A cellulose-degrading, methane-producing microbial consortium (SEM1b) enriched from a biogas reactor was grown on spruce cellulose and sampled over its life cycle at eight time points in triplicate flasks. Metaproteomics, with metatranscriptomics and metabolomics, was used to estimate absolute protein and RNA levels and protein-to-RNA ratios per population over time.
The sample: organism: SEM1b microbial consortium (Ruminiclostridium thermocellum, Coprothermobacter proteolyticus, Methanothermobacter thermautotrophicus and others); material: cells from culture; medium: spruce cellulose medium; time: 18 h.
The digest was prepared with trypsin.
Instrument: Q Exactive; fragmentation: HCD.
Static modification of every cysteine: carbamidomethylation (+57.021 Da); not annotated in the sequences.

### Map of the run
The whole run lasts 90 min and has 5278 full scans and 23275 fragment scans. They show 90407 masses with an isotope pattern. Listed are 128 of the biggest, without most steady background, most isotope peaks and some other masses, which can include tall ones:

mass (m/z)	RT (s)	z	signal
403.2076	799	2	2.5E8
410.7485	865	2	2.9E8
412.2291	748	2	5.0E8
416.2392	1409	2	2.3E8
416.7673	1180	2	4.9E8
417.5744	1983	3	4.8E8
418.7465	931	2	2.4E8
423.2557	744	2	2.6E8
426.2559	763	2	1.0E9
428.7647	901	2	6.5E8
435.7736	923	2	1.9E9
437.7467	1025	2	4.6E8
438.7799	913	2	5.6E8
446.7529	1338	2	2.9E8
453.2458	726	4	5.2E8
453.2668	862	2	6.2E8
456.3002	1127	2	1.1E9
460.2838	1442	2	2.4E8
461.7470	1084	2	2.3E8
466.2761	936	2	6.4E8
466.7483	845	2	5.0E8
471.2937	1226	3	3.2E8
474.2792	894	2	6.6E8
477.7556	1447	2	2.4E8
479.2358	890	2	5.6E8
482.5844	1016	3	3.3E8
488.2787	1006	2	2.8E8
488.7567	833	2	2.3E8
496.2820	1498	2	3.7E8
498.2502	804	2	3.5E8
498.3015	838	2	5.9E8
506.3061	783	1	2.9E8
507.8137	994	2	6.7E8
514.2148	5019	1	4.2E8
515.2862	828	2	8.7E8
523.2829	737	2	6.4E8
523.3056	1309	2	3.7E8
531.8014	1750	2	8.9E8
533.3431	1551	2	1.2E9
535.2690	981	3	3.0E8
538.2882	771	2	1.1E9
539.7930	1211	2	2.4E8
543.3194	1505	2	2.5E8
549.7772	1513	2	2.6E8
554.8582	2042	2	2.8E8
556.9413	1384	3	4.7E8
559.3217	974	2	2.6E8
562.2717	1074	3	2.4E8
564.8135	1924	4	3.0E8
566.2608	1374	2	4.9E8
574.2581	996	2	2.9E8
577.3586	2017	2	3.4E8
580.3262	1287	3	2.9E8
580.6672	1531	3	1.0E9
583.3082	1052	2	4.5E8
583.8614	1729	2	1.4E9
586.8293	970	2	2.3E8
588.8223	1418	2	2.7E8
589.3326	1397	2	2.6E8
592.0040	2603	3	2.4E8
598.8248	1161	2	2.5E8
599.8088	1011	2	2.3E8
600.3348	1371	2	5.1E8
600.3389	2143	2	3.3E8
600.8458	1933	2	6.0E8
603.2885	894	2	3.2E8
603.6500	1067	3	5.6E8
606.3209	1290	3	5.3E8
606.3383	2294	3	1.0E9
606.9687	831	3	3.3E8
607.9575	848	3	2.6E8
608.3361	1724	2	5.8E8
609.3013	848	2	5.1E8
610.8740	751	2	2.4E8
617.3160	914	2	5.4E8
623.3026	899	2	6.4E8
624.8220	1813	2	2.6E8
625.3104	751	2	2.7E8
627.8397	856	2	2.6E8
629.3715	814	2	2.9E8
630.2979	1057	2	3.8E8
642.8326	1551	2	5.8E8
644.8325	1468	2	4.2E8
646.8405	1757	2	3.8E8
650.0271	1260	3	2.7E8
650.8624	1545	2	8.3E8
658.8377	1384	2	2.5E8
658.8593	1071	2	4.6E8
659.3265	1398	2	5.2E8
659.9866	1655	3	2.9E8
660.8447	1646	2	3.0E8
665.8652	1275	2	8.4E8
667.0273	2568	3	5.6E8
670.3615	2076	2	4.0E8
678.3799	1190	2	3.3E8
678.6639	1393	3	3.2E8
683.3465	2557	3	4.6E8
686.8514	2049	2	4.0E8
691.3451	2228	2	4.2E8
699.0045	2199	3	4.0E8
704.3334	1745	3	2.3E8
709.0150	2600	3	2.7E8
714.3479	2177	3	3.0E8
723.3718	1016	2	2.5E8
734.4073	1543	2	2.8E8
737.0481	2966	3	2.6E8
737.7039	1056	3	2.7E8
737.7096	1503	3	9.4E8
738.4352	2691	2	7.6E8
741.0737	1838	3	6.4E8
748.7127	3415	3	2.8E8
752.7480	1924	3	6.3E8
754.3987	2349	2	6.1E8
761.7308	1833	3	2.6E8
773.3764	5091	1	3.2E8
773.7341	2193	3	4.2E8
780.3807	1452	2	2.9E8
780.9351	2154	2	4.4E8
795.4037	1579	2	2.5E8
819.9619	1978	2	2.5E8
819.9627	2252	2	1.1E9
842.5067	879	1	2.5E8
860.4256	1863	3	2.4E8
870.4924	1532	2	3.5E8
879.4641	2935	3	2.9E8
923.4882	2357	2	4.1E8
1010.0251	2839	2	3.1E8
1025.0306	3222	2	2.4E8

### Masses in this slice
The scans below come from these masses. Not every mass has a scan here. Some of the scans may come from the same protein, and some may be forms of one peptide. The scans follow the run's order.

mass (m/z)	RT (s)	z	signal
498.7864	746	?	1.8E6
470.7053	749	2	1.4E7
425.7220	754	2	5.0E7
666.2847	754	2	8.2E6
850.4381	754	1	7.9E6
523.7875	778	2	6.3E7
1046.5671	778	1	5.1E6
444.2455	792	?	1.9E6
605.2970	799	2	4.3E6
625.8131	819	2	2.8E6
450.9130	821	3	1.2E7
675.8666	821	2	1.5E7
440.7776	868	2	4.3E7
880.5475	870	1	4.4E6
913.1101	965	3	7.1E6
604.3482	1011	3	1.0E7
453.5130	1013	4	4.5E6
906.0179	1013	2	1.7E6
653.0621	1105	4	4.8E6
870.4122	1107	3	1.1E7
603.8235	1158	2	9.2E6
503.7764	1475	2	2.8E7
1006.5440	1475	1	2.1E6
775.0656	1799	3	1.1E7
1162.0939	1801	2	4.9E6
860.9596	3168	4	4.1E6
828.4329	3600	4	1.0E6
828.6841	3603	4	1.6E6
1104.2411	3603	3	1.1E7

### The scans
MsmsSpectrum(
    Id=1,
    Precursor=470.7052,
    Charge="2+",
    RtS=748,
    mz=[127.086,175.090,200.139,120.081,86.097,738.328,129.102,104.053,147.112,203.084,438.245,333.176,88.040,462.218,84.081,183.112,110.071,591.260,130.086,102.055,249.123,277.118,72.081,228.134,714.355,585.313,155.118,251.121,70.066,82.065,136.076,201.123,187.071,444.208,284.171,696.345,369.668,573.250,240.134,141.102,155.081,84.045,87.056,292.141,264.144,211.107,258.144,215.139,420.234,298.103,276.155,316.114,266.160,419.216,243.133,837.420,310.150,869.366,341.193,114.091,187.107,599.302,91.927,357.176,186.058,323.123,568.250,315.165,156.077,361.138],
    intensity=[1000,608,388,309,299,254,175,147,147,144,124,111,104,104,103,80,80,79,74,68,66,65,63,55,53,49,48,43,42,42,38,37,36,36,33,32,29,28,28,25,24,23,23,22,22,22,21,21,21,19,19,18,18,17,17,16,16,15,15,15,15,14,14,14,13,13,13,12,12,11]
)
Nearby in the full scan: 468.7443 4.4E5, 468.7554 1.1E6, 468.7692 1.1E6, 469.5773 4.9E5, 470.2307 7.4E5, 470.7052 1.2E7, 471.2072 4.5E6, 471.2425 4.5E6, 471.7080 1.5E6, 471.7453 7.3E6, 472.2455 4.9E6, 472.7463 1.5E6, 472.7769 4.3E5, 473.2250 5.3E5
Plausible peptides:
1) AMFEEGEK | strong, 90%
Source protein: Aminotransferase (Cthe_0580, A3DCY7, Acetivibrio thermocellus)
Peaks accounted for: 175.090 -> a(2) | 120.081 -> immonium F | 738.328 -> y(6) | 129.102 -> y(1)-H2O | 104.053 -> immonium M | 147.112 -> y(1) | 203.084 -> b(2) | 333.176 -> y(3) | 462.218 -> y(4) | 84.081 -> immonium K-NH3 | 591.260 -> y(5) | 130.086 -> y(1)-NH3 | 102.055 -> immonium E | 444.208 -> y(4)-H2O | 369.668 -> y(6)(2+) | 573.250 -> y(5)-H2O | 84.045 -> immonium E-H2O | 258.144 -> y(2)-H2O | 298.103 -> internal-EEG-H2O | 276.155 -> y(2) | 316.114 -> internal-EEG | 869.366 -> y(7) | 315.165 -> y(3)-H2O

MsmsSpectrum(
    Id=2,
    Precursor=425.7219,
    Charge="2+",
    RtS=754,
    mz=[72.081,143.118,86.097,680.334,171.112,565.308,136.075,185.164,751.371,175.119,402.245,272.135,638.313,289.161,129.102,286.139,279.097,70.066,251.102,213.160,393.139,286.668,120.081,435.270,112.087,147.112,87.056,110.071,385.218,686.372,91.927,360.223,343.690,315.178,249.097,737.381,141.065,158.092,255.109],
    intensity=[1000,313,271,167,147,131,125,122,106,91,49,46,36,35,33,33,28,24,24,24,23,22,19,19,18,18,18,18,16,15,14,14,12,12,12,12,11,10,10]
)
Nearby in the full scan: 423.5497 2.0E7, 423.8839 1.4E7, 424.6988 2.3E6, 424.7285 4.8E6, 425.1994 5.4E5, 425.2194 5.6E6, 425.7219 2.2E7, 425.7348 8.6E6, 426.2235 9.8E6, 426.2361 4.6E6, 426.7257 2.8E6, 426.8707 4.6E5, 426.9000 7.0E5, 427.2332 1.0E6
Plausible peptides:
1) VADYLNR | strong, 90%
Source protein: Aminotransferase (Cthe_0580, A3DCY7, Acetivibrio thermocellus)
Peaks accounted for: 72.081 -> immonium V | 143.118 -> a(2) | 86.097 -> immonium L/I | 680.334 -> y(5) | 171.112 -> b(2) | 565.308 -> y(4) | 136.075 -> immonium Y | 751.371 -> y(6) | 175.119 -> y(1) | 402.245 -> y(3) | 272.135 -> y(2)-NH3 | 289.161 -> y(2) | 286.139 -> b(3) | 279.097 -> internal-DY | 251.102 -> internal-DY-CO | 112.087 -> immonium R-NH3 | 87.056 -> immonium N | 385.218 -> y(3)-NH3 | 158.092 -> y(1)-NH3

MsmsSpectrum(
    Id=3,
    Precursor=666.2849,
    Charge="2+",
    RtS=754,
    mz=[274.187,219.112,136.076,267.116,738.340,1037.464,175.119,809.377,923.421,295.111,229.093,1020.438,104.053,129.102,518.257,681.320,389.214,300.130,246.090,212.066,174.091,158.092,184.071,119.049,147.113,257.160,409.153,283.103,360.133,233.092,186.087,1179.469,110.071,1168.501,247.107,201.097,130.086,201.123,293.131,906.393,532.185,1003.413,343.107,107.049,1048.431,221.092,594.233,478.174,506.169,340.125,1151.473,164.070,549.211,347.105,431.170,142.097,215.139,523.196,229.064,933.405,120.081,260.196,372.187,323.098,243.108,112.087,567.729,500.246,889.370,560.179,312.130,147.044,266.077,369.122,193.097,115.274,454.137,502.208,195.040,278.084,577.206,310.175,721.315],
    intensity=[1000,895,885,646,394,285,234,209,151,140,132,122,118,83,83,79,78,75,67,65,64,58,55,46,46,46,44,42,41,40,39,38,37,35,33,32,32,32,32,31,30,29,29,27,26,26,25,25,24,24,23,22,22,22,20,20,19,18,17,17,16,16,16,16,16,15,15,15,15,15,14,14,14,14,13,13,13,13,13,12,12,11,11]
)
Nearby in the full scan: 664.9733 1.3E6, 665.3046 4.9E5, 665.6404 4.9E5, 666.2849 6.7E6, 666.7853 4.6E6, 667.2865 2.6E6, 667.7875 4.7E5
Plausible peptides:
1) YMNNAGYEDVR | very strong, 99%
Source protein: Aminotransferase (Cthe_0580, A3DCY7, Acetivibrio thermocellus)
Peaks accounted for: 274.187 -> y(2) | 136.076 -> immonium Y | 267.116 -> a(2) | 738.340 -> y(6) | 1037.464 -> y(9) | 175.119 -> y(1) | 809.377 -> y(7) | 923.421 -> y(8) | 295.111 -> b(2) | 229.093 -> internal-NN | 1020.438 -> y(9)-NH3 | 104.053 -> immonium M | 518.257 -> y(4) | 681.320 -> y(5) | 389.214 -> y(3) | 300.130 -> internal-NNA | 246.090 -> internal-MN | 158.092 -> y(1)-NH3 | 257.160 -> y(2)-NH3 | 409.153 -> b(3) | 360.133 -> internal-MNN | 186.087 -> internal-NA | 1168.501 -> y(10) | 201.097 -> internal-NN-CO | 906.393 -> y(8)-NH3 | 221.092 -> internal-GY | 594.233 -> b(5) | 506.169 -> b(4)-NH3 | 1151.473 -> y(10)-NH3 | 431.170 -> internal-MNNA | 523.196 -> b(4) | 372.187 -> y(3)-NH3 | 243.108 -> internal-NAG | 112.087 -> immonium R-NH3 | 500.246 -> y(4)-H2O | 193.097 -> internal-GY-CO | 577.206 -> b(5)-NH3 | 721.315 -> y(6)-NH3

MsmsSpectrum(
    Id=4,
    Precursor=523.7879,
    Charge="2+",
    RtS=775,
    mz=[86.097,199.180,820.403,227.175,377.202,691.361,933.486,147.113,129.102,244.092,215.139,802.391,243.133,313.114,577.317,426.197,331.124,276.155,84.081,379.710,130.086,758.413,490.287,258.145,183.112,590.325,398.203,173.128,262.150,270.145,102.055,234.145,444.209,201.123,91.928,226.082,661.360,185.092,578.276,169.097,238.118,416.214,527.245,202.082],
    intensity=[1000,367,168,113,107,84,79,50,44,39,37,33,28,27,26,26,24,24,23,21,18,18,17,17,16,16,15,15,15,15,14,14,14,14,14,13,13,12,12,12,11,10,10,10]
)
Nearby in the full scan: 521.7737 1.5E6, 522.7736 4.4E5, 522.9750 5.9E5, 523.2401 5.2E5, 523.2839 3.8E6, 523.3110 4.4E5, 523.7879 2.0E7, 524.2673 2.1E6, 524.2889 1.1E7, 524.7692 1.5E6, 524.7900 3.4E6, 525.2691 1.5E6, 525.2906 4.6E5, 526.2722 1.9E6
Plausible peptides:
1) ILENSITEK | very strong, 99%
Source protein: Aminotransferase (Cthe_0580, A3DCY7, Acetivibrio thermocellus)
Peaks accounted for: 86.097 -> immonium L/I | 199.180 -> a(2) | 820.403 -> y(7) | 227.175 -> b(2) | 377.202 -> y(3) | 691.361 -> y(6) | 933.486 -> y(8) | 147.113 -> y(1) | 129.102 -> y(1)-H2O | 244.092 -> internal-EN | 215.139 -> internal-IT | 802.391 -> y(7)-H2O | 243.133 -> internal-LE | 313.114 -> internal-ENS-H2O | 577.317 -> y(5) | 331.124 -> internal-ENS | 276.155 -> y(2) | 84.081 -> immonium K-NH3 | 130.086 -> y(1)-NH3 | 490.287 -> y(4) | 258.145 -> y(2)-H2O | 183.112 -> internal-SI-H2O | 173.128 -> internal-SI-CO | 102.055 -> immonium E | 444.209 -> internal-LENS | 201.123 -> internal-SI | 226.082 -> internal-EN-H2O | 416.214 -> internal-NSIT | 202.082 -> internal-NS

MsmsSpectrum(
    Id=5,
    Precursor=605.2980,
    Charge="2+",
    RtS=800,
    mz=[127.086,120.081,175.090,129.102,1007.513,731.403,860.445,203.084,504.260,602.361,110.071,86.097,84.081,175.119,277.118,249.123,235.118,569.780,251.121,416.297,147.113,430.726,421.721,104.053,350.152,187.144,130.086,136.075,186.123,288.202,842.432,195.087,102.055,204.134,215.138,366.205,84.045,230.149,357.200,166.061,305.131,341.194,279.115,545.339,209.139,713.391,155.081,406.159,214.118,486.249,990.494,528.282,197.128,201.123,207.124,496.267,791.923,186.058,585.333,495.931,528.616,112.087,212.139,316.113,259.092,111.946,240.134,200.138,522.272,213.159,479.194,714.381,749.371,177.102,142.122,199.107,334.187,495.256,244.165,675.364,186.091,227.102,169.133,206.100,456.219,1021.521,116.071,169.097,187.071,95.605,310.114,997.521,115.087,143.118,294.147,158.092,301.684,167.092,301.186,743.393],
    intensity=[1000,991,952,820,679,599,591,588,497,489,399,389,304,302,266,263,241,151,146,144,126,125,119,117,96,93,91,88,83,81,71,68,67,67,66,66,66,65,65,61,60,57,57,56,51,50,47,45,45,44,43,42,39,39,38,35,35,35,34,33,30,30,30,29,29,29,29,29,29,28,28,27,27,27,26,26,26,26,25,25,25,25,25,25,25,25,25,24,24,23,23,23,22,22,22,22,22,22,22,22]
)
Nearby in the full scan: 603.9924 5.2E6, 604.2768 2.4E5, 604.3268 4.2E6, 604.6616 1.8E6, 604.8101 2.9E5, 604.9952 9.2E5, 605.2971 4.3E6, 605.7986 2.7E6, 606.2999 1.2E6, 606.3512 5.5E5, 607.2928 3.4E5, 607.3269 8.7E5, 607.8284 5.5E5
Against scan 1, this peptide measures about 269.19 Da heavier. The peaks in common include scan 1's b(2). Shifted by that mass: that scan's y(1) to 416.297 (y(3) here), y(2) to 545.339 (y(4) here), y(3) to 602.361 (y(5) here), y(4) to 731.403 (y(6) here), y(5) to 860.445 (y(7) here).
Plausible peptides:
1) AMFEEGEKLR | very strong, 99%
Source protein: Aminotransferase (Cthe_0580, A3DCY7, Acetivibrio thermocellus)
Peaks accounted for: 120.081 -> immonium F | 175.090 -> a(2) | 1007.513 -> y(8) | 731.403 -> y(6) | 860.445 -> y(7) | 203.084 -> b(2) | 504.260 -> y(8)(2+) | 602.361 -> y(5) | 86.097 -> immonium L/I | 84.081 -> immonium K-NH3 | 175.119 -> y(1) | 277.118 -> internal-FE | 249.123 -> internal-FE-CO | 569.780 -> y(9)(2+) | 251.121 -> internal-MF-CO | 416.297 -> y(3) | 430.726 -> y(7)(2+) | 421.721 -> y(7)-H2O(2+) | 104.053 -> immonium M | 350.152 -> b(3) | 288.202 -> y(2) | 842.432 -> y(7)-H2O | 102.055 -> immonium E | 366.205 -> y(6)(2+) | 84.045 -> immonium E-H2O | 357.200 -> y(6)-H2O(2+) | 279.115 -> internal-MF | 545.339 -> y(4) | 713.391 -> y(6)-H2O | 406.159 -> internal-FEE | 990.494 -> y(8)-NH3 | 585.333 -> y(5)-NH3 | 112.087 -> immonium R-NH3 | 316.113 -> internal-EEG | 259.092 -> internal-EE | 479.194 -> b(4) | 714.381 -> y(6)-NH3 | 495.256 -> y(8)-H2O(2+) | 187.071 -> internal-EG | 158.092 -> y(1)-NH3 | 301.684 -> y(5)(2+)

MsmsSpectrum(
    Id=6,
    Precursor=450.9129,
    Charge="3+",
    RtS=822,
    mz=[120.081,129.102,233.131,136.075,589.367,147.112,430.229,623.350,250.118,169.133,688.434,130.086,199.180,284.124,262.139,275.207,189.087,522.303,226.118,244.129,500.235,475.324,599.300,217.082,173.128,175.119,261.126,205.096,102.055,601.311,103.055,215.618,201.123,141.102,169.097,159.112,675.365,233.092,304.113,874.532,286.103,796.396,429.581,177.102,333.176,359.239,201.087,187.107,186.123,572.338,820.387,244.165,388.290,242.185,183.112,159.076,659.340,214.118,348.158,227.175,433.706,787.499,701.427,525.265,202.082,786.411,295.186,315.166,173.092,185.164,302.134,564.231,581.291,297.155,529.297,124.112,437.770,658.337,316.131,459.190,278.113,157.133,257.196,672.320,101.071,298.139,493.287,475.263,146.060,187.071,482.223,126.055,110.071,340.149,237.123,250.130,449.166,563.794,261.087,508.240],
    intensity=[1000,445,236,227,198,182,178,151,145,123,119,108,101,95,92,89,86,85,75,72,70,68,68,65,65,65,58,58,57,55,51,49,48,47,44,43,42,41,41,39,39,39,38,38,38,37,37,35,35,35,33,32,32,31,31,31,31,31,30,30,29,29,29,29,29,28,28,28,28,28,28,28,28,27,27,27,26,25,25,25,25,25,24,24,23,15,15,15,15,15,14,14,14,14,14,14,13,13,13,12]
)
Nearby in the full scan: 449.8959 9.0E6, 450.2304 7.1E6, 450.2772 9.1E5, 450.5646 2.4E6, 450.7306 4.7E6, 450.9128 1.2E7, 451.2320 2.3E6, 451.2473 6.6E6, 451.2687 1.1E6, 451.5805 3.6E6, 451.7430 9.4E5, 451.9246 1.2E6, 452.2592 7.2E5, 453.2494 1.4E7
Plausible peptides:
1) M[Oxidation]ISESVVNSLKK | very strong, 99%
Source protein: Aminotransferase (Cthe_0580, A3DCY7, Acetivibrio thermocellus)
Peaks accounted for: 129.102 -> y(1)-H2O | 233.131 -> a(2) | 589.367 -> y(5) | 147.112 -> y(1) | 688.434 -> y(6) | 130.086 -> y(1)-NH3 | 275.207 -> y(2) | 500.235 -> b(5)-CH4SO | 475.324 -> y(4) | 599.300 -> b(6)-CH4SO | 261.126 -> b(2) | 102.055 -> immonium E | 304.113 -> internal-SES | 874.532 -> y(8) | 286.103 -> internal-SES-H2O | 429.581 -> precursor-CH4SO(3+) | 572.338 -> y(5)-NH3 | 388.290 -> y(3) | 348.158 -> b(3) | 787.499 -> y(7) | 295.186 -> y(5)(2+) | 315.166 -> internal-NSL | 564.231 -> b(5) | 297.155 -> internal-NSL-H2O | 437.770 -> y(8)(2+) | 459.190 -> b(4)-H2O | 257.196 -> y(2)-H2O | 493.287 -> y(9)-H2O(2+)
Further peaks fit a co-eluting peptide: FGEDKLEVPADK (3+), giving 205.096 -> b(2) | 262.139 -> y(2) | 333.176 -> y(3) | 430.229 -> y(4) | 449.166 -> b(4) | 529.297 -> y(5) | 658.337 -> y(6)

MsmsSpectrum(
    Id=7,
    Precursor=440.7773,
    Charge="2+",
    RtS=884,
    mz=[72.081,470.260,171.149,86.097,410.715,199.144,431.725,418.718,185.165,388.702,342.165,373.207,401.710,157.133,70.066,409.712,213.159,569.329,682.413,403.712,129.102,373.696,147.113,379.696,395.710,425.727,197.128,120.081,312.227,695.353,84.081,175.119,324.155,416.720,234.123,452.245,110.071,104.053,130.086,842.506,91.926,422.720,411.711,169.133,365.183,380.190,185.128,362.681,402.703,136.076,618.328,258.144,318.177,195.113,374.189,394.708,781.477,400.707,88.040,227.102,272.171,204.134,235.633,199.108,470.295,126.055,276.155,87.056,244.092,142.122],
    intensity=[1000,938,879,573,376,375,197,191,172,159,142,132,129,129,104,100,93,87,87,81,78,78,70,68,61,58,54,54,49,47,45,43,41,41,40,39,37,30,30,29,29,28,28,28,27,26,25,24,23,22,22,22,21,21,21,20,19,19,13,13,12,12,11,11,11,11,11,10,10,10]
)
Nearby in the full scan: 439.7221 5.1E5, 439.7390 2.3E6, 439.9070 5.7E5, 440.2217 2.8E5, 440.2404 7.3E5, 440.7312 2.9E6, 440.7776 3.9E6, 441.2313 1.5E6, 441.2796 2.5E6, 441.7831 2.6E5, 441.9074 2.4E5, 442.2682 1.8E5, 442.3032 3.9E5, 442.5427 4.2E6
Plausible peptides:
1) VVIVPPEK | very strong, 99%
Source protein: Aminotransferase (Cthe_0580, A3DCY7, Acetivibrio thermocellus)
Peaks accounted for: 72.081 -> immonium V | 470.260 -> y(4) | 171.149 -> a(2) | 86.097 -> immonium L/I | 199.144 -> b(2) | 185.165 -> internal-VI-CO | 373.207 -> y(3) | 70.066 -> immonium P | 213.159 -> internal-VI | 569.329 -> y(5) | 682.413 -> y(6) | 129.102 -> y(1)-H2O | 147.113 -> y(1) | 197.128 -> internal-VP | 312.227 -> b(3) | 84.081 -> immonium K-NH3 | 324.155 -> internal-PPE | 452.245 -> y(4)-H2O | 130.086 -> y(1)-NH3 | 169.133 -> internal-VP-CO | 258.144 -> y(2)-H2O | 195.113 -> internal-PP | 781.477 -> y(7) | 227.102 -> internal-PE | 235.633 -> y(4)(2+) | 199.108 -> internal-PE-CO | 276.155 -> y(2)

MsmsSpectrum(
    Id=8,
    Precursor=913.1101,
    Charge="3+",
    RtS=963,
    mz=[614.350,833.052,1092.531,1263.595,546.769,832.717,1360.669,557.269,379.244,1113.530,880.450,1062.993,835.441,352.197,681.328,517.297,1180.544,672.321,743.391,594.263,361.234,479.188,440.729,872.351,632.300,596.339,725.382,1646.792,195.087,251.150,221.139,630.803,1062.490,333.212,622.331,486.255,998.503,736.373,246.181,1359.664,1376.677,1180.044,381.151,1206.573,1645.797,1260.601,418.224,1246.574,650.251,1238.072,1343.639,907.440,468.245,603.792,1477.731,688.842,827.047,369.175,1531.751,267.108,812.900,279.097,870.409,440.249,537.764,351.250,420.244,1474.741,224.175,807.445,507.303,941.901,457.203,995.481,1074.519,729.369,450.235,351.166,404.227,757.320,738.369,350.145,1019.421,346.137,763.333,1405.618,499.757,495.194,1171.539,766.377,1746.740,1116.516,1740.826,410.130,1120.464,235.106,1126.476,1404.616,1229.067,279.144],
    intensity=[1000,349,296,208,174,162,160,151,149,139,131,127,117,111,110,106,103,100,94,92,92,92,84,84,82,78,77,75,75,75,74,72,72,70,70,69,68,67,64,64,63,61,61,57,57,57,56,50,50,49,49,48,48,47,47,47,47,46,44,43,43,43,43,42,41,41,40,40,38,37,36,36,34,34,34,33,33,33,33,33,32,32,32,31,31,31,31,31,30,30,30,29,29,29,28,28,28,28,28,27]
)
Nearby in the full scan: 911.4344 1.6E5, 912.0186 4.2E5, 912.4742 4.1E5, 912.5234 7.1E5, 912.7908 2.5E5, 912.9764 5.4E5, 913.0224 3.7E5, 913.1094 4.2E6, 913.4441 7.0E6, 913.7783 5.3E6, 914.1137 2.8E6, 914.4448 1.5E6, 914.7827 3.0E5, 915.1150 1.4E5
Plausible peptides:
1) KIHGADNVYDFTLGNPDHEPPSSVK | very strong, 99%
Source protein: Aminotransferase (Cthe_0580, A3DCY7, Acetivibrio thermocellus)
Peaks accounted for: 614.350 -> y(6) | 833.052 -> y(23)(3+) 13C | 1092.531 -> y(10) | 1263.595 -> y(12) | 546.769 -> y(10)(2+) | 832.717 -> y(23)(3+) | 557.269 -> b(10)(2+) | 379.244 -> b(3) | 1113.530 -> b(10) | 880.450 -> y(8) | 1062.993 -> b(19)(2+) 13C | 835.441 -> b(8) | 681.328 -> b(12)(2+) | 517.297 -> y(5) | 1180.544 -> y(22)(2+) 13C | 672.321 -> b(12)-H2O(2+) | 743.391 -> y(7) | 361.234 -> b(3)-H2O | 479.188 -> internal-PDHE | 440.729 -> y(8)(2+) | 632.300 -> y(12)(2+) | 596.339 -> y(6)-H2O | 725.382 -> y(7)-H2O | 1646.792 -> b(15) 13C | 195.087 -> internal-HG | 251.150 -> internal-IH | 630.803 -> b(11)(2+) | 1062.490 -> b(19)(2+) | 333.212 -> y(3) | 622.331 -> b(6) | 998.503 -> b(9) | 736.373 -> b(7) | 246.181 -> y(2) | 1359.664 -> y(13)-NH3 | 1376.677 -> y(13) | 1180.044 -> y(22)(2+) | 381.151 -> internal-HGAD | 1206.573 -> y(11) | 1645.797 -> b(15) | 1260.601 -> b(11) | 418.224 -> b(8)(2+) | 1246.574 -> b(23)(2+) | 1238.072 -> b(23)-NH3(2+) | 1343.639 -> b(12)-H2O | 907.440 -> precursor-NH3(3+) | 468.245 -> internal-PPSSV | 603.792 -> y(11)(2+) | 1477.731 -> y(14) | 688.842 -> y(13)(2+) | 369.175 -> internal-PPSS | 1531.751 -> b(14) | 267.108 -> internal-HE | 812.900 -> y(15)(2+) | 279.097 -> internal-YD | 870.409 -> y(16)(2+) | 537.764 -> y(10)-H2O(2+) | 351.250 -> a(3) | 420.244 -> y(4) | 1474.741 -> b(13) | 224.175 -> b(2)-H2O | 807.445 -> a(8) | 507.303 -> b(5) | 995.481 -> y(9) | 1074.519 -> y(10)-H2O | 350.145 -> internal-PDH | 499.757 -> b(9)(2+) | 1171.539 -> y(22)-NH3(2+) | 766.377 -> b(14)(2+)

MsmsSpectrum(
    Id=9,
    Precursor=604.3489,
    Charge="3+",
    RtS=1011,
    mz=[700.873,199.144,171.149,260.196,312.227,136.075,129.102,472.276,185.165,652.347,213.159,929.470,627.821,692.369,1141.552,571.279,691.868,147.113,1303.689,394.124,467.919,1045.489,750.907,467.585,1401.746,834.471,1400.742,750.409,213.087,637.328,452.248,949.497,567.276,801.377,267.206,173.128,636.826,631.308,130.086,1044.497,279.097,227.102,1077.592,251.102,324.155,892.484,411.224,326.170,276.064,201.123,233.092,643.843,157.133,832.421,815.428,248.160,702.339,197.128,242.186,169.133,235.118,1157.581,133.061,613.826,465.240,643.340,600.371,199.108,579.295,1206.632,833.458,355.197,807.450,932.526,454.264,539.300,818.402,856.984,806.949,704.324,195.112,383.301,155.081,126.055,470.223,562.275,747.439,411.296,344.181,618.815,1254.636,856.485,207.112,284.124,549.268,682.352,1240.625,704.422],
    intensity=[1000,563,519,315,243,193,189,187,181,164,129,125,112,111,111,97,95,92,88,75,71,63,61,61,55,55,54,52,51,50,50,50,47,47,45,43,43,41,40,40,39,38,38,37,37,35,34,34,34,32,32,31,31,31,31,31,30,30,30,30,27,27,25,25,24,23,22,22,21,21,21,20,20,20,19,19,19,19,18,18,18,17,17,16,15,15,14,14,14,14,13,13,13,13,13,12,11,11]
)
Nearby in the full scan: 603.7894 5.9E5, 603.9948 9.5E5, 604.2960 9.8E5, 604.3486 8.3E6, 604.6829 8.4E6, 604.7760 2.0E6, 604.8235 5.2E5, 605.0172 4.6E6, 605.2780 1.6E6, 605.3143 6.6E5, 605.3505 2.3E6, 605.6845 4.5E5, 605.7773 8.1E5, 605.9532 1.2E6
Compared with scan 7, this peptide measures about 930.48 Da heavier. Recurring here: that scan's b(2), b(3) and y(1). Shifted by that mass, divided by the ion's charge: scan 7's y(2) to 1206.632 (y(10) here), y(3) to 1303.689 (y(11) here), y(4) to 1400.742 (y(12) here), y(4)(2+) to 700.873 (y(12)(2+) here).
Plausible peptides:
1) VVIVPPEKDSFKPDLK | very strong, 99%
Source protein: Aminotransferase (Cthe_0580, A3DCY7, Acetivibrio thermocellus)
Peaks accounted for: 700.873 -> y(12)(2+) | 199.144 -> b(2) | 171.149 -> a(2) | 260.196 -> y(2) | 312.227 -> b(3) | 129.102 -> y(1)-H2O | 472.276 -> y(4) | 185.165 -> internal-VI-CO | 652.347 -> y(11)(2+) | 213.159 -> internal-VI | 692.369 -> y(12)-H2O(2+) 13C | 691.868 -> y(12)-H2O(2+) | 147.113 -> y(1) | 1303.689 -> y(11) | 750.907 -> y(13)(2+) 13C | 1401.746 -> y(12) 13C | 834.471 -> y(7) | 1400.742 -> y(12) | 750.409 -> y(13)(2+) | 213.087 -> internal-PD | 452.248 -> internal-PPEK | 949.497 -> y(8) | 567.276 -> internal-PPEKD | 130.086 -> y(1)-NH3 | 227.102 -> internal-PE | 1077.592 -> y(9) | 324.155 -> internal-PPE | 326.170 -> internal-PDL | 643.843 -> y(11)-H2O(2+) 13C | 197.128 -> internal-VP | 242.186 -> y(2)-H2O | 169.133 -> internal-VP-CO | 643.340 -> y(11)-H2O(2+) | 600.371 -> y(5) | 199.108 -> internal-PE-CO | 1206.632 -> y(10) | 355.197 -> internal-PEK | 807.450 -> y(14)(2+) 13C | 454.264 -> y(4)-H2O | 539.300 -> y(9)(2+) | 856.984 -> y(15)(2+) 13C | 806.949 -> y(14)(2+) | 704.324 -> internal-PEKDSF | 195.112 -> internal-PP | 383.301 -> a(4) | 470.223 -> internal-PEKD | 747.439 -> y(6) | 411.296 -> b(4) | 856.485 -> y(15)(2+)

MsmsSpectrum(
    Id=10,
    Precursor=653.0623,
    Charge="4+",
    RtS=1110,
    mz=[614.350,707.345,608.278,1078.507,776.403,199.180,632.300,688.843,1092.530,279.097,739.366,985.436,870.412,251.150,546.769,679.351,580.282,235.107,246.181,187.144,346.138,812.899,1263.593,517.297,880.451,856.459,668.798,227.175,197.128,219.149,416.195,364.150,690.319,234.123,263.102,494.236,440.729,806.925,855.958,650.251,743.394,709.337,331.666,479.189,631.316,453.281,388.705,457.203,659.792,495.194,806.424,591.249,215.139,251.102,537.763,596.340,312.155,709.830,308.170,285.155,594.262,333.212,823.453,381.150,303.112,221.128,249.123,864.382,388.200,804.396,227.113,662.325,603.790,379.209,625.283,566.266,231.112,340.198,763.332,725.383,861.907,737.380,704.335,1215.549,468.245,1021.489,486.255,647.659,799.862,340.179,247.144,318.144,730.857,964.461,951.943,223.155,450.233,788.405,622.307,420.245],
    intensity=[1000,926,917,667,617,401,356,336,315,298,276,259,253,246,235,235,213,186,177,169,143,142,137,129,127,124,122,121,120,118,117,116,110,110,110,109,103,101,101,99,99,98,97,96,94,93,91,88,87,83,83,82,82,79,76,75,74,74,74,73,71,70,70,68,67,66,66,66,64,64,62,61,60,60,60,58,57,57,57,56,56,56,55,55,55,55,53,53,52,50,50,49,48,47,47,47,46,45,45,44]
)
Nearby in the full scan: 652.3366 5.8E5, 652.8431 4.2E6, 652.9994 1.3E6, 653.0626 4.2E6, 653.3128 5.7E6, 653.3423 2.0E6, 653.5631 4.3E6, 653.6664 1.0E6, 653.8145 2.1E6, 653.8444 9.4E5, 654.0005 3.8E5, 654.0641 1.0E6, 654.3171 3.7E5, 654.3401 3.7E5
Compared with scan 8, the neutral mass is about 128.09 Da lighter. Shared peaks include scan 8's y(8)(2+), y(10), y(10)(2+), y(11)(2+), y(12), y(12)(2+), y(13)(2+) and y(15)(2+). Moved by the same mass: scan 8's b(3) to 251.150 (b(2) here), b(5) to 379.209 (b(4) here), b(6) to 494.236 (b(5) here), b(7) to 608.278 (b(6) here), b(8) to 707.345 (b(7) here).
Plausible peptides:
1) IHGADNVYDFTLGNPDHEPPSSVK | very strong, 99%
Source protein: Aminotransferase (Cthe_0580, A3DCY7, Acetivibrio thermocellus)
Peaks accounted for: 614.350 -> y(6) | 707.345 -> b(7) | 608.278 -> b(6) | 632.300 -> y(12)(2+) | 688.843 -> y(13)(2+) | 1092.530 -> y(10) | 279.097 -> internal-YD | 739.366 -> y(14)(2+) | 985.436 -> b(9) | 870.412 -> b(8) | 251.150 -> b(2) | 546.769 -> y(10)(2+) | 679.351 -> a(7) | 580.282 -> a(6) | 235.107 -> internal-DF-CO | 246.181 -> y(2) | 187.144 -> internal-TL-CO | 346.138 -> internal-DFT-H2O | 812.899 -> y(15)(2+) | 1263.593 -> y(12) | 517.297 -> y(5) | 880.451 -> y(8) | 197.128 -> internal-TL-H2O | 364.150 -> internal-DFT | 690.319 -> b(7)-NH3 | 263.102 -> internal-DF | 494.236 -> b(5) | 440.729 -> y(8)(2+) | 743.394 -> y(7) | 479.189 -> internal-PDHE | 591.249 -> b(6)-NH3 | 215.139 -> internal-TL | 251.102 -> internal-YD-CO | 537.763 -> y(10)-H2O(2+) | 596.340 -> y(6)-H2O | 308.170 -> b(3) | 285.155 -> internal-LGN | 333.212 -> y(3) | 381.150 -> internal-HGAD | 221.128 -> internal-FT-CO | 249.123 -> internal-FT | 603.790 -> y(11)(2+) | 379.209 -> b(4) | 231.112 -> internal-FT-H2O | 725.383 -> y(7)-H2O | 861.907 -> y(16)-NH3(2+) | 1215.549 -> b(11)-H2O | 468.245 -> internal-PPSSV | 730.857 -> y(14)-NH3(2+) | 951.943 -> y(17)(2+) | 223.155 -> a(2) | 420.245 -> y(4)

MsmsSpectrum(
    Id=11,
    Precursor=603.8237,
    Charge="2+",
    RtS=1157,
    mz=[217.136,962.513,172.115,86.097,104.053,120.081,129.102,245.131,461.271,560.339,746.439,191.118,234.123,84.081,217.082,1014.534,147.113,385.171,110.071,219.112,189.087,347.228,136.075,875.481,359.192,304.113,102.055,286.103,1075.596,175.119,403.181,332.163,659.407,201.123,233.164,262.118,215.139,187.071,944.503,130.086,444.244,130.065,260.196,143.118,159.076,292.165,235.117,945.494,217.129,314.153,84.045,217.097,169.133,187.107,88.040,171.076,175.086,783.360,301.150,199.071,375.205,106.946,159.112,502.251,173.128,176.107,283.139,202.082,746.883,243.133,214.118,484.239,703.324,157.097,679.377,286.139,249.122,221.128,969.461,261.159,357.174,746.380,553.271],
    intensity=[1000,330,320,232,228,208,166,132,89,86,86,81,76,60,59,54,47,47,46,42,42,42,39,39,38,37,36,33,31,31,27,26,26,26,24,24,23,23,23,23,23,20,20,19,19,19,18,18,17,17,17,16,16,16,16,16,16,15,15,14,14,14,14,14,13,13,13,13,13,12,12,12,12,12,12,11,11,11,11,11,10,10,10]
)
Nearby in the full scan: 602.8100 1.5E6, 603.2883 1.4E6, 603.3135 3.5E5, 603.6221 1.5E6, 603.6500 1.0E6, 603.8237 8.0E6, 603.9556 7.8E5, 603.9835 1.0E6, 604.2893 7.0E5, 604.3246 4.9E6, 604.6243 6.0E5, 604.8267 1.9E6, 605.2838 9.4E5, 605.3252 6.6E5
Plausible peptides:
1) MISESVVNSLK | very strong, 99%
Source protein: Aminotransferase (Cthe_0580, A3DCY7, Acetivibrio thermocellus)
Peaks accounted for: 217.136 -> a(2) | 962.513 -> y(9) | 86.097 -> immonium L/I | 104.053 -> immonium M | 129.102 -> y(1)-H2O | 245.131 -> b(2) | 461.271 -> y(4) | 560.339 -> y(5) | 746.439 -> y(7) | 84.081 -> immonium K-NH3 | 217.082 -> internal-SE | 147.113 -> y(1) | 189.087 -> internal-SE-CO | 347.228 -> y(3) | 875.481 -> y(8) | 304.113 -> internal-SES | 102.055 -> immonium E | 286.103 -> internal-SES-H2O | 1075.596 -> y(10) | 403.181 -> internal-SESV | 332.163 -> b(3) | 659.407 -> y(6) | 201.123 -> internal-IS | 944.503 -> y(9)-H2O | 130.086 -> y(1)-NH3 | 444.244 -> y(4)-NH3 | 260.196 -> y(2) | 945.494 -> y(9)-NH3 | 314.153 -> b(3)-H2O | 84.045 -> immonium E-H2O | 187.107 -> internal-SV | 301.150 -> internal-VNS | 199.071 -> internal-SE-H2O | 159.112 -> internal-SV-CO | 173.128 -> internal-IS-CO | 283.139 -> internal-VNS-H2O | 202.082 -> internal-NS | 214.118 -> internal-VN | 746.380 -> b(7)

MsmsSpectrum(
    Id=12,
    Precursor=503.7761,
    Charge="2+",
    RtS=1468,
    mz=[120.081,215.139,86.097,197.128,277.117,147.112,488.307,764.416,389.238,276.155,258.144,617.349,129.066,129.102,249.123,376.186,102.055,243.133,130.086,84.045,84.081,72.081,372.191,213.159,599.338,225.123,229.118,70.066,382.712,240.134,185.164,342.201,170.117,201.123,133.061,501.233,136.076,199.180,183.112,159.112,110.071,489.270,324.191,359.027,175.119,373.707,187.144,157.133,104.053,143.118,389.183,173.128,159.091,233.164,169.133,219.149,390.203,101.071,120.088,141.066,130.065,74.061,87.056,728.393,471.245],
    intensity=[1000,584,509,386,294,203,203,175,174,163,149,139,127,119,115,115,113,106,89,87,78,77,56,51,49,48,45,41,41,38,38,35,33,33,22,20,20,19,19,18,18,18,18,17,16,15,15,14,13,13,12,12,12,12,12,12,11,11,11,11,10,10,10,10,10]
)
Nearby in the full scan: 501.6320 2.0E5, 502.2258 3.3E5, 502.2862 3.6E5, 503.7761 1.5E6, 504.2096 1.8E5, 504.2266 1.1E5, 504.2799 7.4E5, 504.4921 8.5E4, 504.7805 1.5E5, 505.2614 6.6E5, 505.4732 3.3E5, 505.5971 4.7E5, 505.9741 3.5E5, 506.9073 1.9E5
Plausible peptides:
1) EIFEVLEK | very strong, 99%
Source protein: Aminotransferase (Cthe_0580, A3DCY7, Acetivibrio thermocellus)
Peaks accounted for: 120.081 -> immonium F | 215.139 -> a(2) | 86.097 -> immonium L/I | 277.117 -> internal-FE | 147.112 -> y(1) | 488.307 -> y(4) | 764.416 -> y(6) | 389.238 -> y(3) | 276.155 -> y(2) | 258.144 -> y(2)-H2O | 617.349 -> y(5) | 129.102 -> y(1)-H2O | 249.123 -> internal-FE-CO | 376.186 -> internal-FEV | 102.055 -> a(1) | 243.133 -> b(2) | 130.086 -> y(1)-NH3 | 84.045 -> immonium E-H2O | 84.081 -> immonium K-NH3 | 72.081 -> immonium V | 372.191 -> b(3)-H2O | 213.159 -> internal-VL | 599.338 -> y(5)-H2O | 225.123 -> b(2)-H2O | 229.118 -> internal-EV | 382.712 -> y(6)(2+) | 185.164 -> internal-VL-CO | 342.201 -> internal-EVL | 201.123 -> internal-EV-CO | 501.233 -> b(4)-H2O | 489.270 -> internal-IFEV | 324.191 -> internal-EVL-H2O | 373.707 -> y(6)-H2O(2+) | 390.203 -> b(3) | 471.245 -> internal-EVLE

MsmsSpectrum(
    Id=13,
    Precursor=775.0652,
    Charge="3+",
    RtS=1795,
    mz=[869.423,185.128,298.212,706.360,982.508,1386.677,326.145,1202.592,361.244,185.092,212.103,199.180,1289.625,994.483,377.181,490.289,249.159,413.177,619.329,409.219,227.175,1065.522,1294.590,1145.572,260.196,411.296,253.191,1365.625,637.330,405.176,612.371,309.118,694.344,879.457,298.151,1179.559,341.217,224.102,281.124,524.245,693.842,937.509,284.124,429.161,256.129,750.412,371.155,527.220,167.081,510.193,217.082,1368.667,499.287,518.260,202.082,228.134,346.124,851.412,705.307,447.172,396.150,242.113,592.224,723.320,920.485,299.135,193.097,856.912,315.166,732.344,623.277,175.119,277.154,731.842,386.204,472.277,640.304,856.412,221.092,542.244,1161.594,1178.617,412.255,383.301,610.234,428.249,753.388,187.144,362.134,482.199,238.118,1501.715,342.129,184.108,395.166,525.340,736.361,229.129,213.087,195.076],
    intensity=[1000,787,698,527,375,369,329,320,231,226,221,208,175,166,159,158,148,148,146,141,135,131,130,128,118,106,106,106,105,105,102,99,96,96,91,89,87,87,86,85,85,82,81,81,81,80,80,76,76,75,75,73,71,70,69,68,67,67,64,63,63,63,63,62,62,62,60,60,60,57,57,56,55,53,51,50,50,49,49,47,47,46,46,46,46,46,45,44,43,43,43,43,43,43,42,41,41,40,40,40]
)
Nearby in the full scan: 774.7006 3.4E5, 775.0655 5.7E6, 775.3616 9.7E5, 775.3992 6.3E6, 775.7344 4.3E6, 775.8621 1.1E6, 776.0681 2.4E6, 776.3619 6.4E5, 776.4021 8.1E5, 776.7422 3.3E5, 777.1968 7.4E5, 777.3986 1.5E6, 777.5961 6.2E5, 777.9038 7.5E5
Plausible peptides:
1) AIIINSPNNPSGYIYSEETLK | very strong, 99%
Source protein: Aminotransferase (Cthe_0580, A3DCY7, Acetivibrio thermocellus)
Peaks accounted for: 869.423 -> y(7) | 185.128 -> b(2) | 298.212 -> b(3) | 706.360 -> y(6) | 982.508 -> y(8) | 1386.677 -> y(12) | 326.145 -> internal-PNN | 1202.592 -> y(10) | 361.244 -> y(3) | 185.092 -> internal-SP | 212.103 -> internal-PN | 199.180 -> internal-II-CO | 1289.625 -> y(11) | 490.289 -> y(4) | 249.159 -> internal-YI-CO | 413.177 -> internal-NSPN | 619.329 -> y(5) | 227.175 -> internal-II | 1145.572 -> y(9) | 260.196 -> y(2) | 411.296 -> b(4) | 405.176 -> internal-PSGY | 612.371 -> b(6) | 694.344 -> y(12)(2+) 13C | 341.217 -> internal-IIN | 224.102 -> internal-PSG-H2O | 281.124 -> internal-NSP-H2O | 693.842 -> y(12)(2+) | 937.509 -> b(9) | 167.081 -> internal-SP-H2O | 217.082 -> internal-SE | 1368.667 -> y(12)-H2O | 518.260 -> internal-PSGYI | 202.082 -> internal-NS | 228.134 -> internal-IN | 346.124 -> internal-SEE | 851.412 -> y(7)-H2O | 447.172 -> internal-SEET | 242.113 -> internal-PSG | 920.485 -> b(9)-NH3 | 299.135 -> internal-NSP | 193.097 -> internal-GY-CO | 856.912 -> y(15)(2+) 13C | 315.166 -> internal-INS | 277.154 -> internal-YI | 472.277 -> y(4)-H2O | 856.412 -> y(15)(2+) | 221.092 -> internal-GY | 1161.594 -> b(12)-NH3 | 1178.617 -> b(12) | 383.301 -> a(4) | 428.249 -> internal-IINS | 184.108 -> internal-PN-CO | 525.340 -> b(5)

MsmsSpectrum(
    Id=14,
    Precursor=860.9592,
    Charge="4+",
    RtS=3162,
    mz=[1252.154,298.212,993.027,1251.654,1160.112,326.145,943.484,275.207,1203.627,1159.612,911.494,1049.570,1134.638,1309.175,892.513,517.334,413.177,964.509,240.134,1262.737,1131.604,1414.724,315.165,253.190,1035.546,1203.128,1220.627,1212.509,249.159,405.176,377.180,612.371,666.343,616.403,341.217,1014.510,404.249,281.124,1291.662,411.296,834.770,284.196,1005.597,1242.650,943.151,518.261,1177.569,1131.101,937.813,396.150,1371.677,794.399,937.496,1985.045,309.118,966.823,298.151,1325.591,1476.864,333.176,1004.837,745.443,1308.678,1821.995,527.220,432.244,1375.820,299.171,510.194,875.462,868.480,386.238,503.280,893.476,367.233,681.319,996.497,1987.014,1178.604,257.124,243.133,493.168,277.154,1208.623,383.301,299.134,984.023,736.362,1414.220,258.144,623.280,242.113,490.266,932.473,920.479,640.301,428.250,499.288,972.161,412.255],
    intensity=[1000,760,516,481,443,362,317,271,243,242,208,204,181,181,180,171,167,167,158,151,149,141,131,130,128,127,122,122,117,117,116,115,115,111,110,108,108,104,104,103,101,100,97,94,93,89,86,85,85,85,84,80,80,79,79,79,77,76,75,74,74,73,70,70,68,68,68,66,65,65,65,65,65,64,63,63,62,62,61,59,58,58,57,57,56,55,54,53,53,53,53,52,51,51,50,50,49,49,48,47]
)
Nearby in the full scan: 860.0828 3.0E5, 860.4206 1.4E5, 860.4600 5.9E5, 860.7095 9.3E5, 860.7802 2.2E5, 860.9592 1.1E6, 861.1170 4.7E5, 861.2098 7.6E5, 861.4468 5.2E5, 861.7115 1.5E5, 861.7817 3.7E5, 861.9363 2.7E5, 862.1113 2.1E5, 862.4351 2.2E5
Plausible peptides:
1) AIIINSPNNPSGYIYSEETLKEIFEVLEKK picked at isotope +2 | very strong, 98%
Source protein: Aminotransferase (Cthe_0580, A3DCY7, Acetivibrio thermocellus)
Peaks accounted for: 1252.154 -> y(21)(2+) 13C | 298.212 -> b(3) | 993.027 -> y(16)(2+) | 1251.654 -> y(21)(2+) | 1160.112 -> y(19)(2+) 13C | 326.145 -> internal-PNN | 943.484 -> y(24)(3+) 13C | 275.207 -> y(2) | 1203.627 -> y(20)(2+) 13C | 1159.612 -> y(19)(2+) | 911.494 -> y(15)(2+) | 1049.570 -> y(17)(2+) | 1134.638 -> y(9) | 1309.175 -> y(22)(2+) 13C | 892.513 -> y(7) | 517.334 -> y(4) | 413.177 -> internal-NSPN | 240.134 -> internal-KE-H2O | 1262.737 -> y(10) | 1131.604 -> y(18)(2+) 13C | 1414.724 -> y(24)(2+) 13C | 315.165 -> internal-INS | 1203.128 -> y(20)(2+) | 249.159 -> internal-YI-CO | 405.176 -> internal-PSGY | 612.371 -> b(6) | 616.403 -> y(5) | 341.217 -> internal-IIN | 404.249 -> y(3) | 281.124 -> internal-NSP-H2O | 411.296 -> b(4) | 834.770 -> y(21)(3+) | 1005.597 -> y(8) | 1242.650 -> y(21)-H2O(2+) | 943.151 -> y(24)(3+) | 518.261 -> internal-PSGYI | 1131.101 -> y(18)(2+) | 1985.045 -> y(16) | 1476.864 -> y(12) | 745.443 -> y(6) | 1308.678 -> y(22)(2+) | 1821.995 -> y(15) | 1375.820 -> y(11) | 386.238 -> y(3)-H2O | 681.319 -> internal-PSGYIY | 243.133 -> internal-EI | 277.154 -> internal-YI | 383.301 -> a(4) | 299.134 -> internal-NSP | 984.023 -> y(16)-H2O(2+) | 1414.220 -> y(24)(2+) | 258.144 -> internal-KE | 242.113 -> internal-PSG | 920.479 -> b(9)-NH3 | 428.250 -> internal-IINS | 972.161 -> y(25)(3+)

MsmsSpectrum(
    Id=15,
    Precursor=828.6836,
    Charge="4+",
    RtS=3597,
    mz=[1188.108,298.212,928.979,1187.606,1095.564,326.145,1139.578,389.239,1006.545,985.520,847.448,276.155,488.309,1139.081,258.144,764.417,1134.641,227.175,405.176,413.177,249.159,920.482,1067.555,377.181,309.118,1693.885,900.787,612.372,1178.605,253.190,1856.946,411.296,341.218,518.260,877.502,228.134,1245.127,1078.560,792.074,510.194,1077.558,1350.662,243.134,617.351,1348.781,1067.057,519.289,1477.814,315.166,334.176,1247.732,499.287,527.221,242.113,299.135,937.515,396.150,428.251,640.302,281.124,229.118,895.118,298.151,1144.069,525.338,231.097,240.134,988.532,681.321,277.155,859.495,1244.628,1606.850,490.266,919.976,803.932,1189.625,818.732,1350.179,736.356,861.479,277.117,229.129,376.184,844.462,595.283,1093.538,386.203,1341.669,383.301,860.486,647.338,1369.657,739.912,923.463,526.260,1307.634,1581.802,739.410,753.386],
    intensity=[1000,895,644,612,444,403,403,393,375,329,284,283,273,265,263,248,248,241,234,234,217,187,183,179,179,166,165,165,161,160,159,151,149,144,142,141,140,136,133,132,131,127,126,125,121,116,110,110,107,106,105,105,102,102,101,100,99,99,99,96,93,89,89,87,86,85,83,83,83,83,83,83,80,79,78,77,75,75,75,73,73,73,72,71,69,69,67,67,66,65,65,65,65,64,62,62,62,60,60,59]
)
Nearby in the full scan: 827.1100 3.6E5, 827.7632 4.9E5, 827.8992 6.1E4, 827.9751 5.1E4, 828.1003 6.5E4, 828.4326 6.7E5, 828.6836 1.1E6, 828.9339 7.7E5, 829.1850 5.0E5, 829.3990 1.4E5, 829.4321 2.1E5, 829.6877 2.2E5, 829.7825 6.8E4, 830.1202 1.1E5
Plausible peptides:
1) AIIINSPNNPSGYIYSEETLKEIFEVLEK picked at isotope +1 | very strong, 99%
Source protein: Aminotransferase (Cthe_0580, A3DCY7, Acetivibrio thermocellus)
Peaks accounted for: 1188.108 -> y(20)(2+) 13C | 298.212 -> b(3) | 928.979 -> y(15)(2+) | 1187.606 -> y(20)(2+) | 1095.564 -> y(18)(2+) | 326.145 -> internal-PNN | 1139.578 -> y(19)(2+) 13C | 389.239 -> y(3) | 1006.545 -> y(8) | 985.520 -> y(16)(2+) | 847.448 -> y(14)(2+) | 276.155 -> y(2) | 488.309 -> y(4) | 1139.081 -> y(19)(2+) | 258.144 -> y(2)-H2O | 764.417 -> y(6) | 1134.641 -> y(9) | 227.175 -> internal-II | 405.176 -> internal-PSGY | 413.177 -> internal-NSPN | 249.159 -> internal-YI-CO | 920.482 -> b(9)-NH3 | 1067.555 -> y(17)(2+) 13C | 1693.885 -> y(14) | 612.372 -> b(6) | 1178.605 -> b(12) | 1856.946 -> y(15) | 411.296 -> b(4) | 341.218 -> internal-IIN | 518.260 -> internal-PSGYI | 877.502 -> y(7) | 228.134 -> internal-IN | 1245.127 -> y(21)(2+) 13C | 792.074 -> y(20)(3+) | 243.134 -> internal-EI | 617.351 -> y(5) | 1348.781 -> y(11) | 1067.057 -> y(17)(2+) | 1477.814 -> y(12) | 315.166 -> internal-INS | 334.176 -> internal-GYI | 1247.732 -> y(10) | 242.113 -> internal-PSG | 299.135 -> internal-NSP | 937.515 -> b(9) | 428.251 -> internal-IINS | 281.124 -> internal-NSP-H2O | 229.118 -> internal-EV | 525.338 -> b(5) | 231.097 -> internal-ET | 988.532 -> y(8)-H2O | 681.321 -> internal-PSGYIY | 277.155 -> internal-YI | 859.495 -> y(7)-H2O | 1244.628 -> y(21)(2+) | 1606.850 -> y(13) | 919.976 -> y(15)-H2O(2+) | 803.932 -> y(13)(2+) | 1350.179 -> y(23)(2+) | 277.117 -> internal-FE | 376.184 -> internal-FEV | 1341.669 -> b(13) | 383.301 -> a(4) | 739.912 -> y(12)(2+) 13C | 739.410 -> y(12)(2+)

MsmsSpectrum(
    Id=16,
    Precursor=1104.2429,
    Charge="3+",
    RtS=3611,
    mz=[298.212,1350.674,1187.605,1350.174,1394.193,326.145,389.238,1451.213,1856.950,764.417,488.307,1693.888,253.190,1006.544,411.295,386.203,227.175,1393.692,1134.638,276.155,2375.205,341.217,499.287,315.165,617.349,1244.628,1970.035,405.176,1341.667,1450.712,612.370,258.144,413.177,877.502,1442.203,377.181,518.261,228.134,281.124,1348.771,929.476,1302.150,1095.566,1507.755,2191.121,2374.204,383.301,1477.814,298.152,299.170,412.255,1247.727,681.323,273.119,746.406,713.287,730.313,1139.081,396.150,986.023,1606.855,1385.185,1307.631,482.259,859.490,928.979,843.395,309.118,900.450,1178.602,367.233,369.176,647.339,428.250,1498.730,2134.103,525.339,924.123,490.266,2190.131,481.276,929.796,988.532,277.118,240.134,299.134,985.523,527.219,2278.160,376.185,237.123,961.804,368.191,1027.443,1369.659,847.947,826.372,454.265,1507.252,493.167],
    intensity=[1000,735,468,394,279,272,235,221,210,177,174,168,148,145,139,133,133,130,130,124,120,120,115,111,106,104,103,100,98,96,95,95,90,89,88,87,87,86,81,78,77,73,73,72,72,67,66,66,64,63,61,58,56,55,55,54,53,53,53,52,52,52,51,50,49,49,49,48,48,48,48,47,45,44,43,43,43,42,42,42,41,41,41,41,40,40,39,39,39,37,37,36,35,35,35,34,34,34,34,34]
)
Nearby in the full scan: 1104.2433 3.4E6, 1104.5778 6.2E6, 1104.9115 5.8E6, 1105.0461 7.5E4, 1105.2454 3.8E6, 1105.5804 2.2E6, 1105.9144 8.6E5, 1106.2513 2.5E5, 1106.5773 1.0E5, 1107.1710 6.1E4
Against scan 13, the neutral mass is about 987.53 Da heavier. The peaks in common include scan 13's b(3), b(4), b(5) and b(6). Moved by the same mass: scan 13's y(2) to 1247.727 (y(10) here), y(3) to 1348.771 (y(11) here), y(4) to 1477.814 (y(12) here), y(5) to 1606.855 (y(13) here), y(6) to 1693.888 (y(14) here).
Plausible peptides:
1) AIIINSPNNPSGYIYSEETLKEIFEVLEK | very strong, 99%
Source protein: Aminotransferase (Cthe_0580, A3DCY7, Acetivibrio thermocellus)
Peaks accounted for: 298.212 -> b(3) | 1350.674 -> y(23)(2+) 13C | 1187.605 -> y(20)(2+) | 1350.174 -> y(23)(2+) | 1394.193 -> y(24)(2+) 13C | 326.145 -> internal-PNN | 389.238 -> y(3) | 1451.213 -> y(25)(2+) 13C | 1856.950 -> y(15) | 764.417 -> y(6) | 488.307 -> y(4) | 1693.888 -> y(14) | 1006.544 -> y(8) | 411.295 -> b(4) | 227.175 -> internal-II | 1393.692 -> y(24)(2+) | 1134.638 -> y(9) | 276.155 -> y(2) | 2375.205 -> y(20) 13C | 341.217 -> internal-IIN | 315.165 -> internal-INS | 617.349 -> y(5) | 1244.628 -> y(21)(2+) | 1970.035 -> y(16) | 405.176 -> internal-PSGY | 1341.667 -> b(13) | 1450.712 -> y(25)(2+) | 612.370 -> b(6) | 258.144 -> y(2)-H2O | 413.177 -> internal-NSPN | 877.502 -> y(7) | 1442.203 -> y(25)-NH3(2+) | 518.261 -> internal-PSGYI | 228.134 -> internal-IN | 281.124 -> internal-NSP-H2O | 1348.771 -> y(11) | 929.476 -> y(15)(2+) 13C | 1095.566 -> y(18)(2+) | 1507.755 -> y(26)(2+) 13C | 2191.121 -> y(18) 13C | 2374.204 -> y(20) | 383.301 -> a(4) | 1477.814 -> y(12) | 1247.727 -> y(10) | 681.323 -> internal-PSGYIY | 746.406 -> y(6)-H2O | 1139.081 -> y(19)(2+) | 986.023 -> y(16)(2+) 13C | 1606.855 -> y(13) | 1385.185 -> y(24)-NH3(2+) | 859.490 -> y(7)-H2O | 928.979 -> y(15)(2+) | 428.250 -> internal-IINS | 1498.730 -> y(26)-NH3(2+) | 525.339 -> b(5) | 2190.131 -> y(18) | 988.532 -> y(8)-H2O | 277.118 -> internal-FE | 299.134 -> internal-NSP | 985.523 -> y(16)(2+) | 376.185 -> internal-FEV | 1507.252 -> y(26)(2+)

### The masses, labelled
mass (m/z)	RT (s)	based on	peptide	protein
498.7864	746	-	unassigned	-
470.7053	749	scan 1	AMFEEGEK	Aminotransferase (A3DCY7)
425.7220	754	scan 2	VADYLNR	Aminotransferase (A3DCY7)
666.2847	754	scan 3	YMNNAGYEDVR	Aminotransferase (A3DCY7)
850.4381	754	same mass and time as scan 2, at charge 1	VADYLNR	Aminotransferase (A3DCY7)
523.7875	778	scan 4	ILENSITEK	Aminotransferase (A3DCY7)
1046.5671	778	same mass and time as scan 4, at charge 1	ILENSITEK	Aminotransferase (A3DCY7)
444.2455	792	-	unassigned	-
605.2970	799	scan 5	AMFEEGEKLR	Aminotransferase (A3DCY7)
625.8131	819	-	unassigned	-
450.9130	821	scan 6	M[Oxidation]ISESVVNSLKK	Aminotransferase (A3DCY7)
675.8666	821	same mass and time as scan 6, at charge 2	M[Oxidation]ISESVVNSLKK	Aminotransferase (A3DCY7)
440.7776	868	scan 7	VVIVPPEK	Aminotransferase (A3DCY7)
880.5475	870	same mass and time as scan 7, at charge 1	VVIVPPEK	Aminotransferase (A3DCY7)
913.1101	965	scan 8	KIHGADNVYDFTLGNPDHEPPSSVK	Aminotransferase (A3DCY7)
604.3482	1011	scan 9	VVIVPPEKDSFKPDLK	Aminotransferase (A3DCY7)
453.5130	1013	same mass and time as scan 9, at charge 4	VVIVPPEKDSFKPDLK	Aminotransferase (A3DCY7)
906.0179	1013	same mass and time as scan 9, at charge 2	VVIVPPEKDSFKPDLK	Aminotransferase (A3DCY7)
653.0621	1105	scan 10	IHGADNVYDFTLGNPDHEPPSSVK	Aminotransferase (A3DCY7)
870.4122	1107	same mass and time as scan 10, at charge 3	IHGADNVYDFTLGNPDHEPPSSVK	Aminotransferase (A3DCY7)
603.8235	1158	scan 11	MISESVVNSLK	Aminotransferase (A3DCY7)
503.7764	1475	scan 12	EIFEVLEK	Aminotransferase (A3DCY7)
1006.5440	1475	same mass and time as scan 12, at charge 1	EIFEVLEK	Aminotransferase (A3DCY7)
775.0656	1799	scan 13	AIIINSPNNPSGYIYSEETLK	Aminotransferase (A3DCY7)
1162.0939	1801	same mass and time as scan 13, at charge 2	AIIINSPNNPSGYIYSEETLK	Aminotransferase (A3DCY7)
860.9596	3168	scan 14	AIIINSPNNPSGYIYSEETLKEIFEVLEKK picked at isotope +2	Aminotransferase (A3DCY7)
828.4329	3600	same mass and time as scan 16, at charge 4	AIIINSPNNPSGYIYSEETLKEIFEVLEK	Aminotransferase (A3DCY7)
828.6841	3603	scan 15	AIIINSPNNPSGYIYSEETLKEIFEVLEK picked at isotope +1	Aminotransferase (A3DCY7)
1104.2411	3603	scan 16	AIIINSPNNPSGYIYSEETLKEIFEVLEK	Aminotransferase (A3DCY7)

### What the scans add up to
- Scans 1, 2, 3, 4, 5, 6, 7, 8, 9, 10, 11, 12, 13, 14, 15 and 16: 15 peptides of Aminotransferase (Cthe_0580, A3DCY7, Acetivibrio thermocellus). These scans cover residues 1-12, 18-52, 69-79, 82-88, 145-169 and 172-201 of its 397 residues.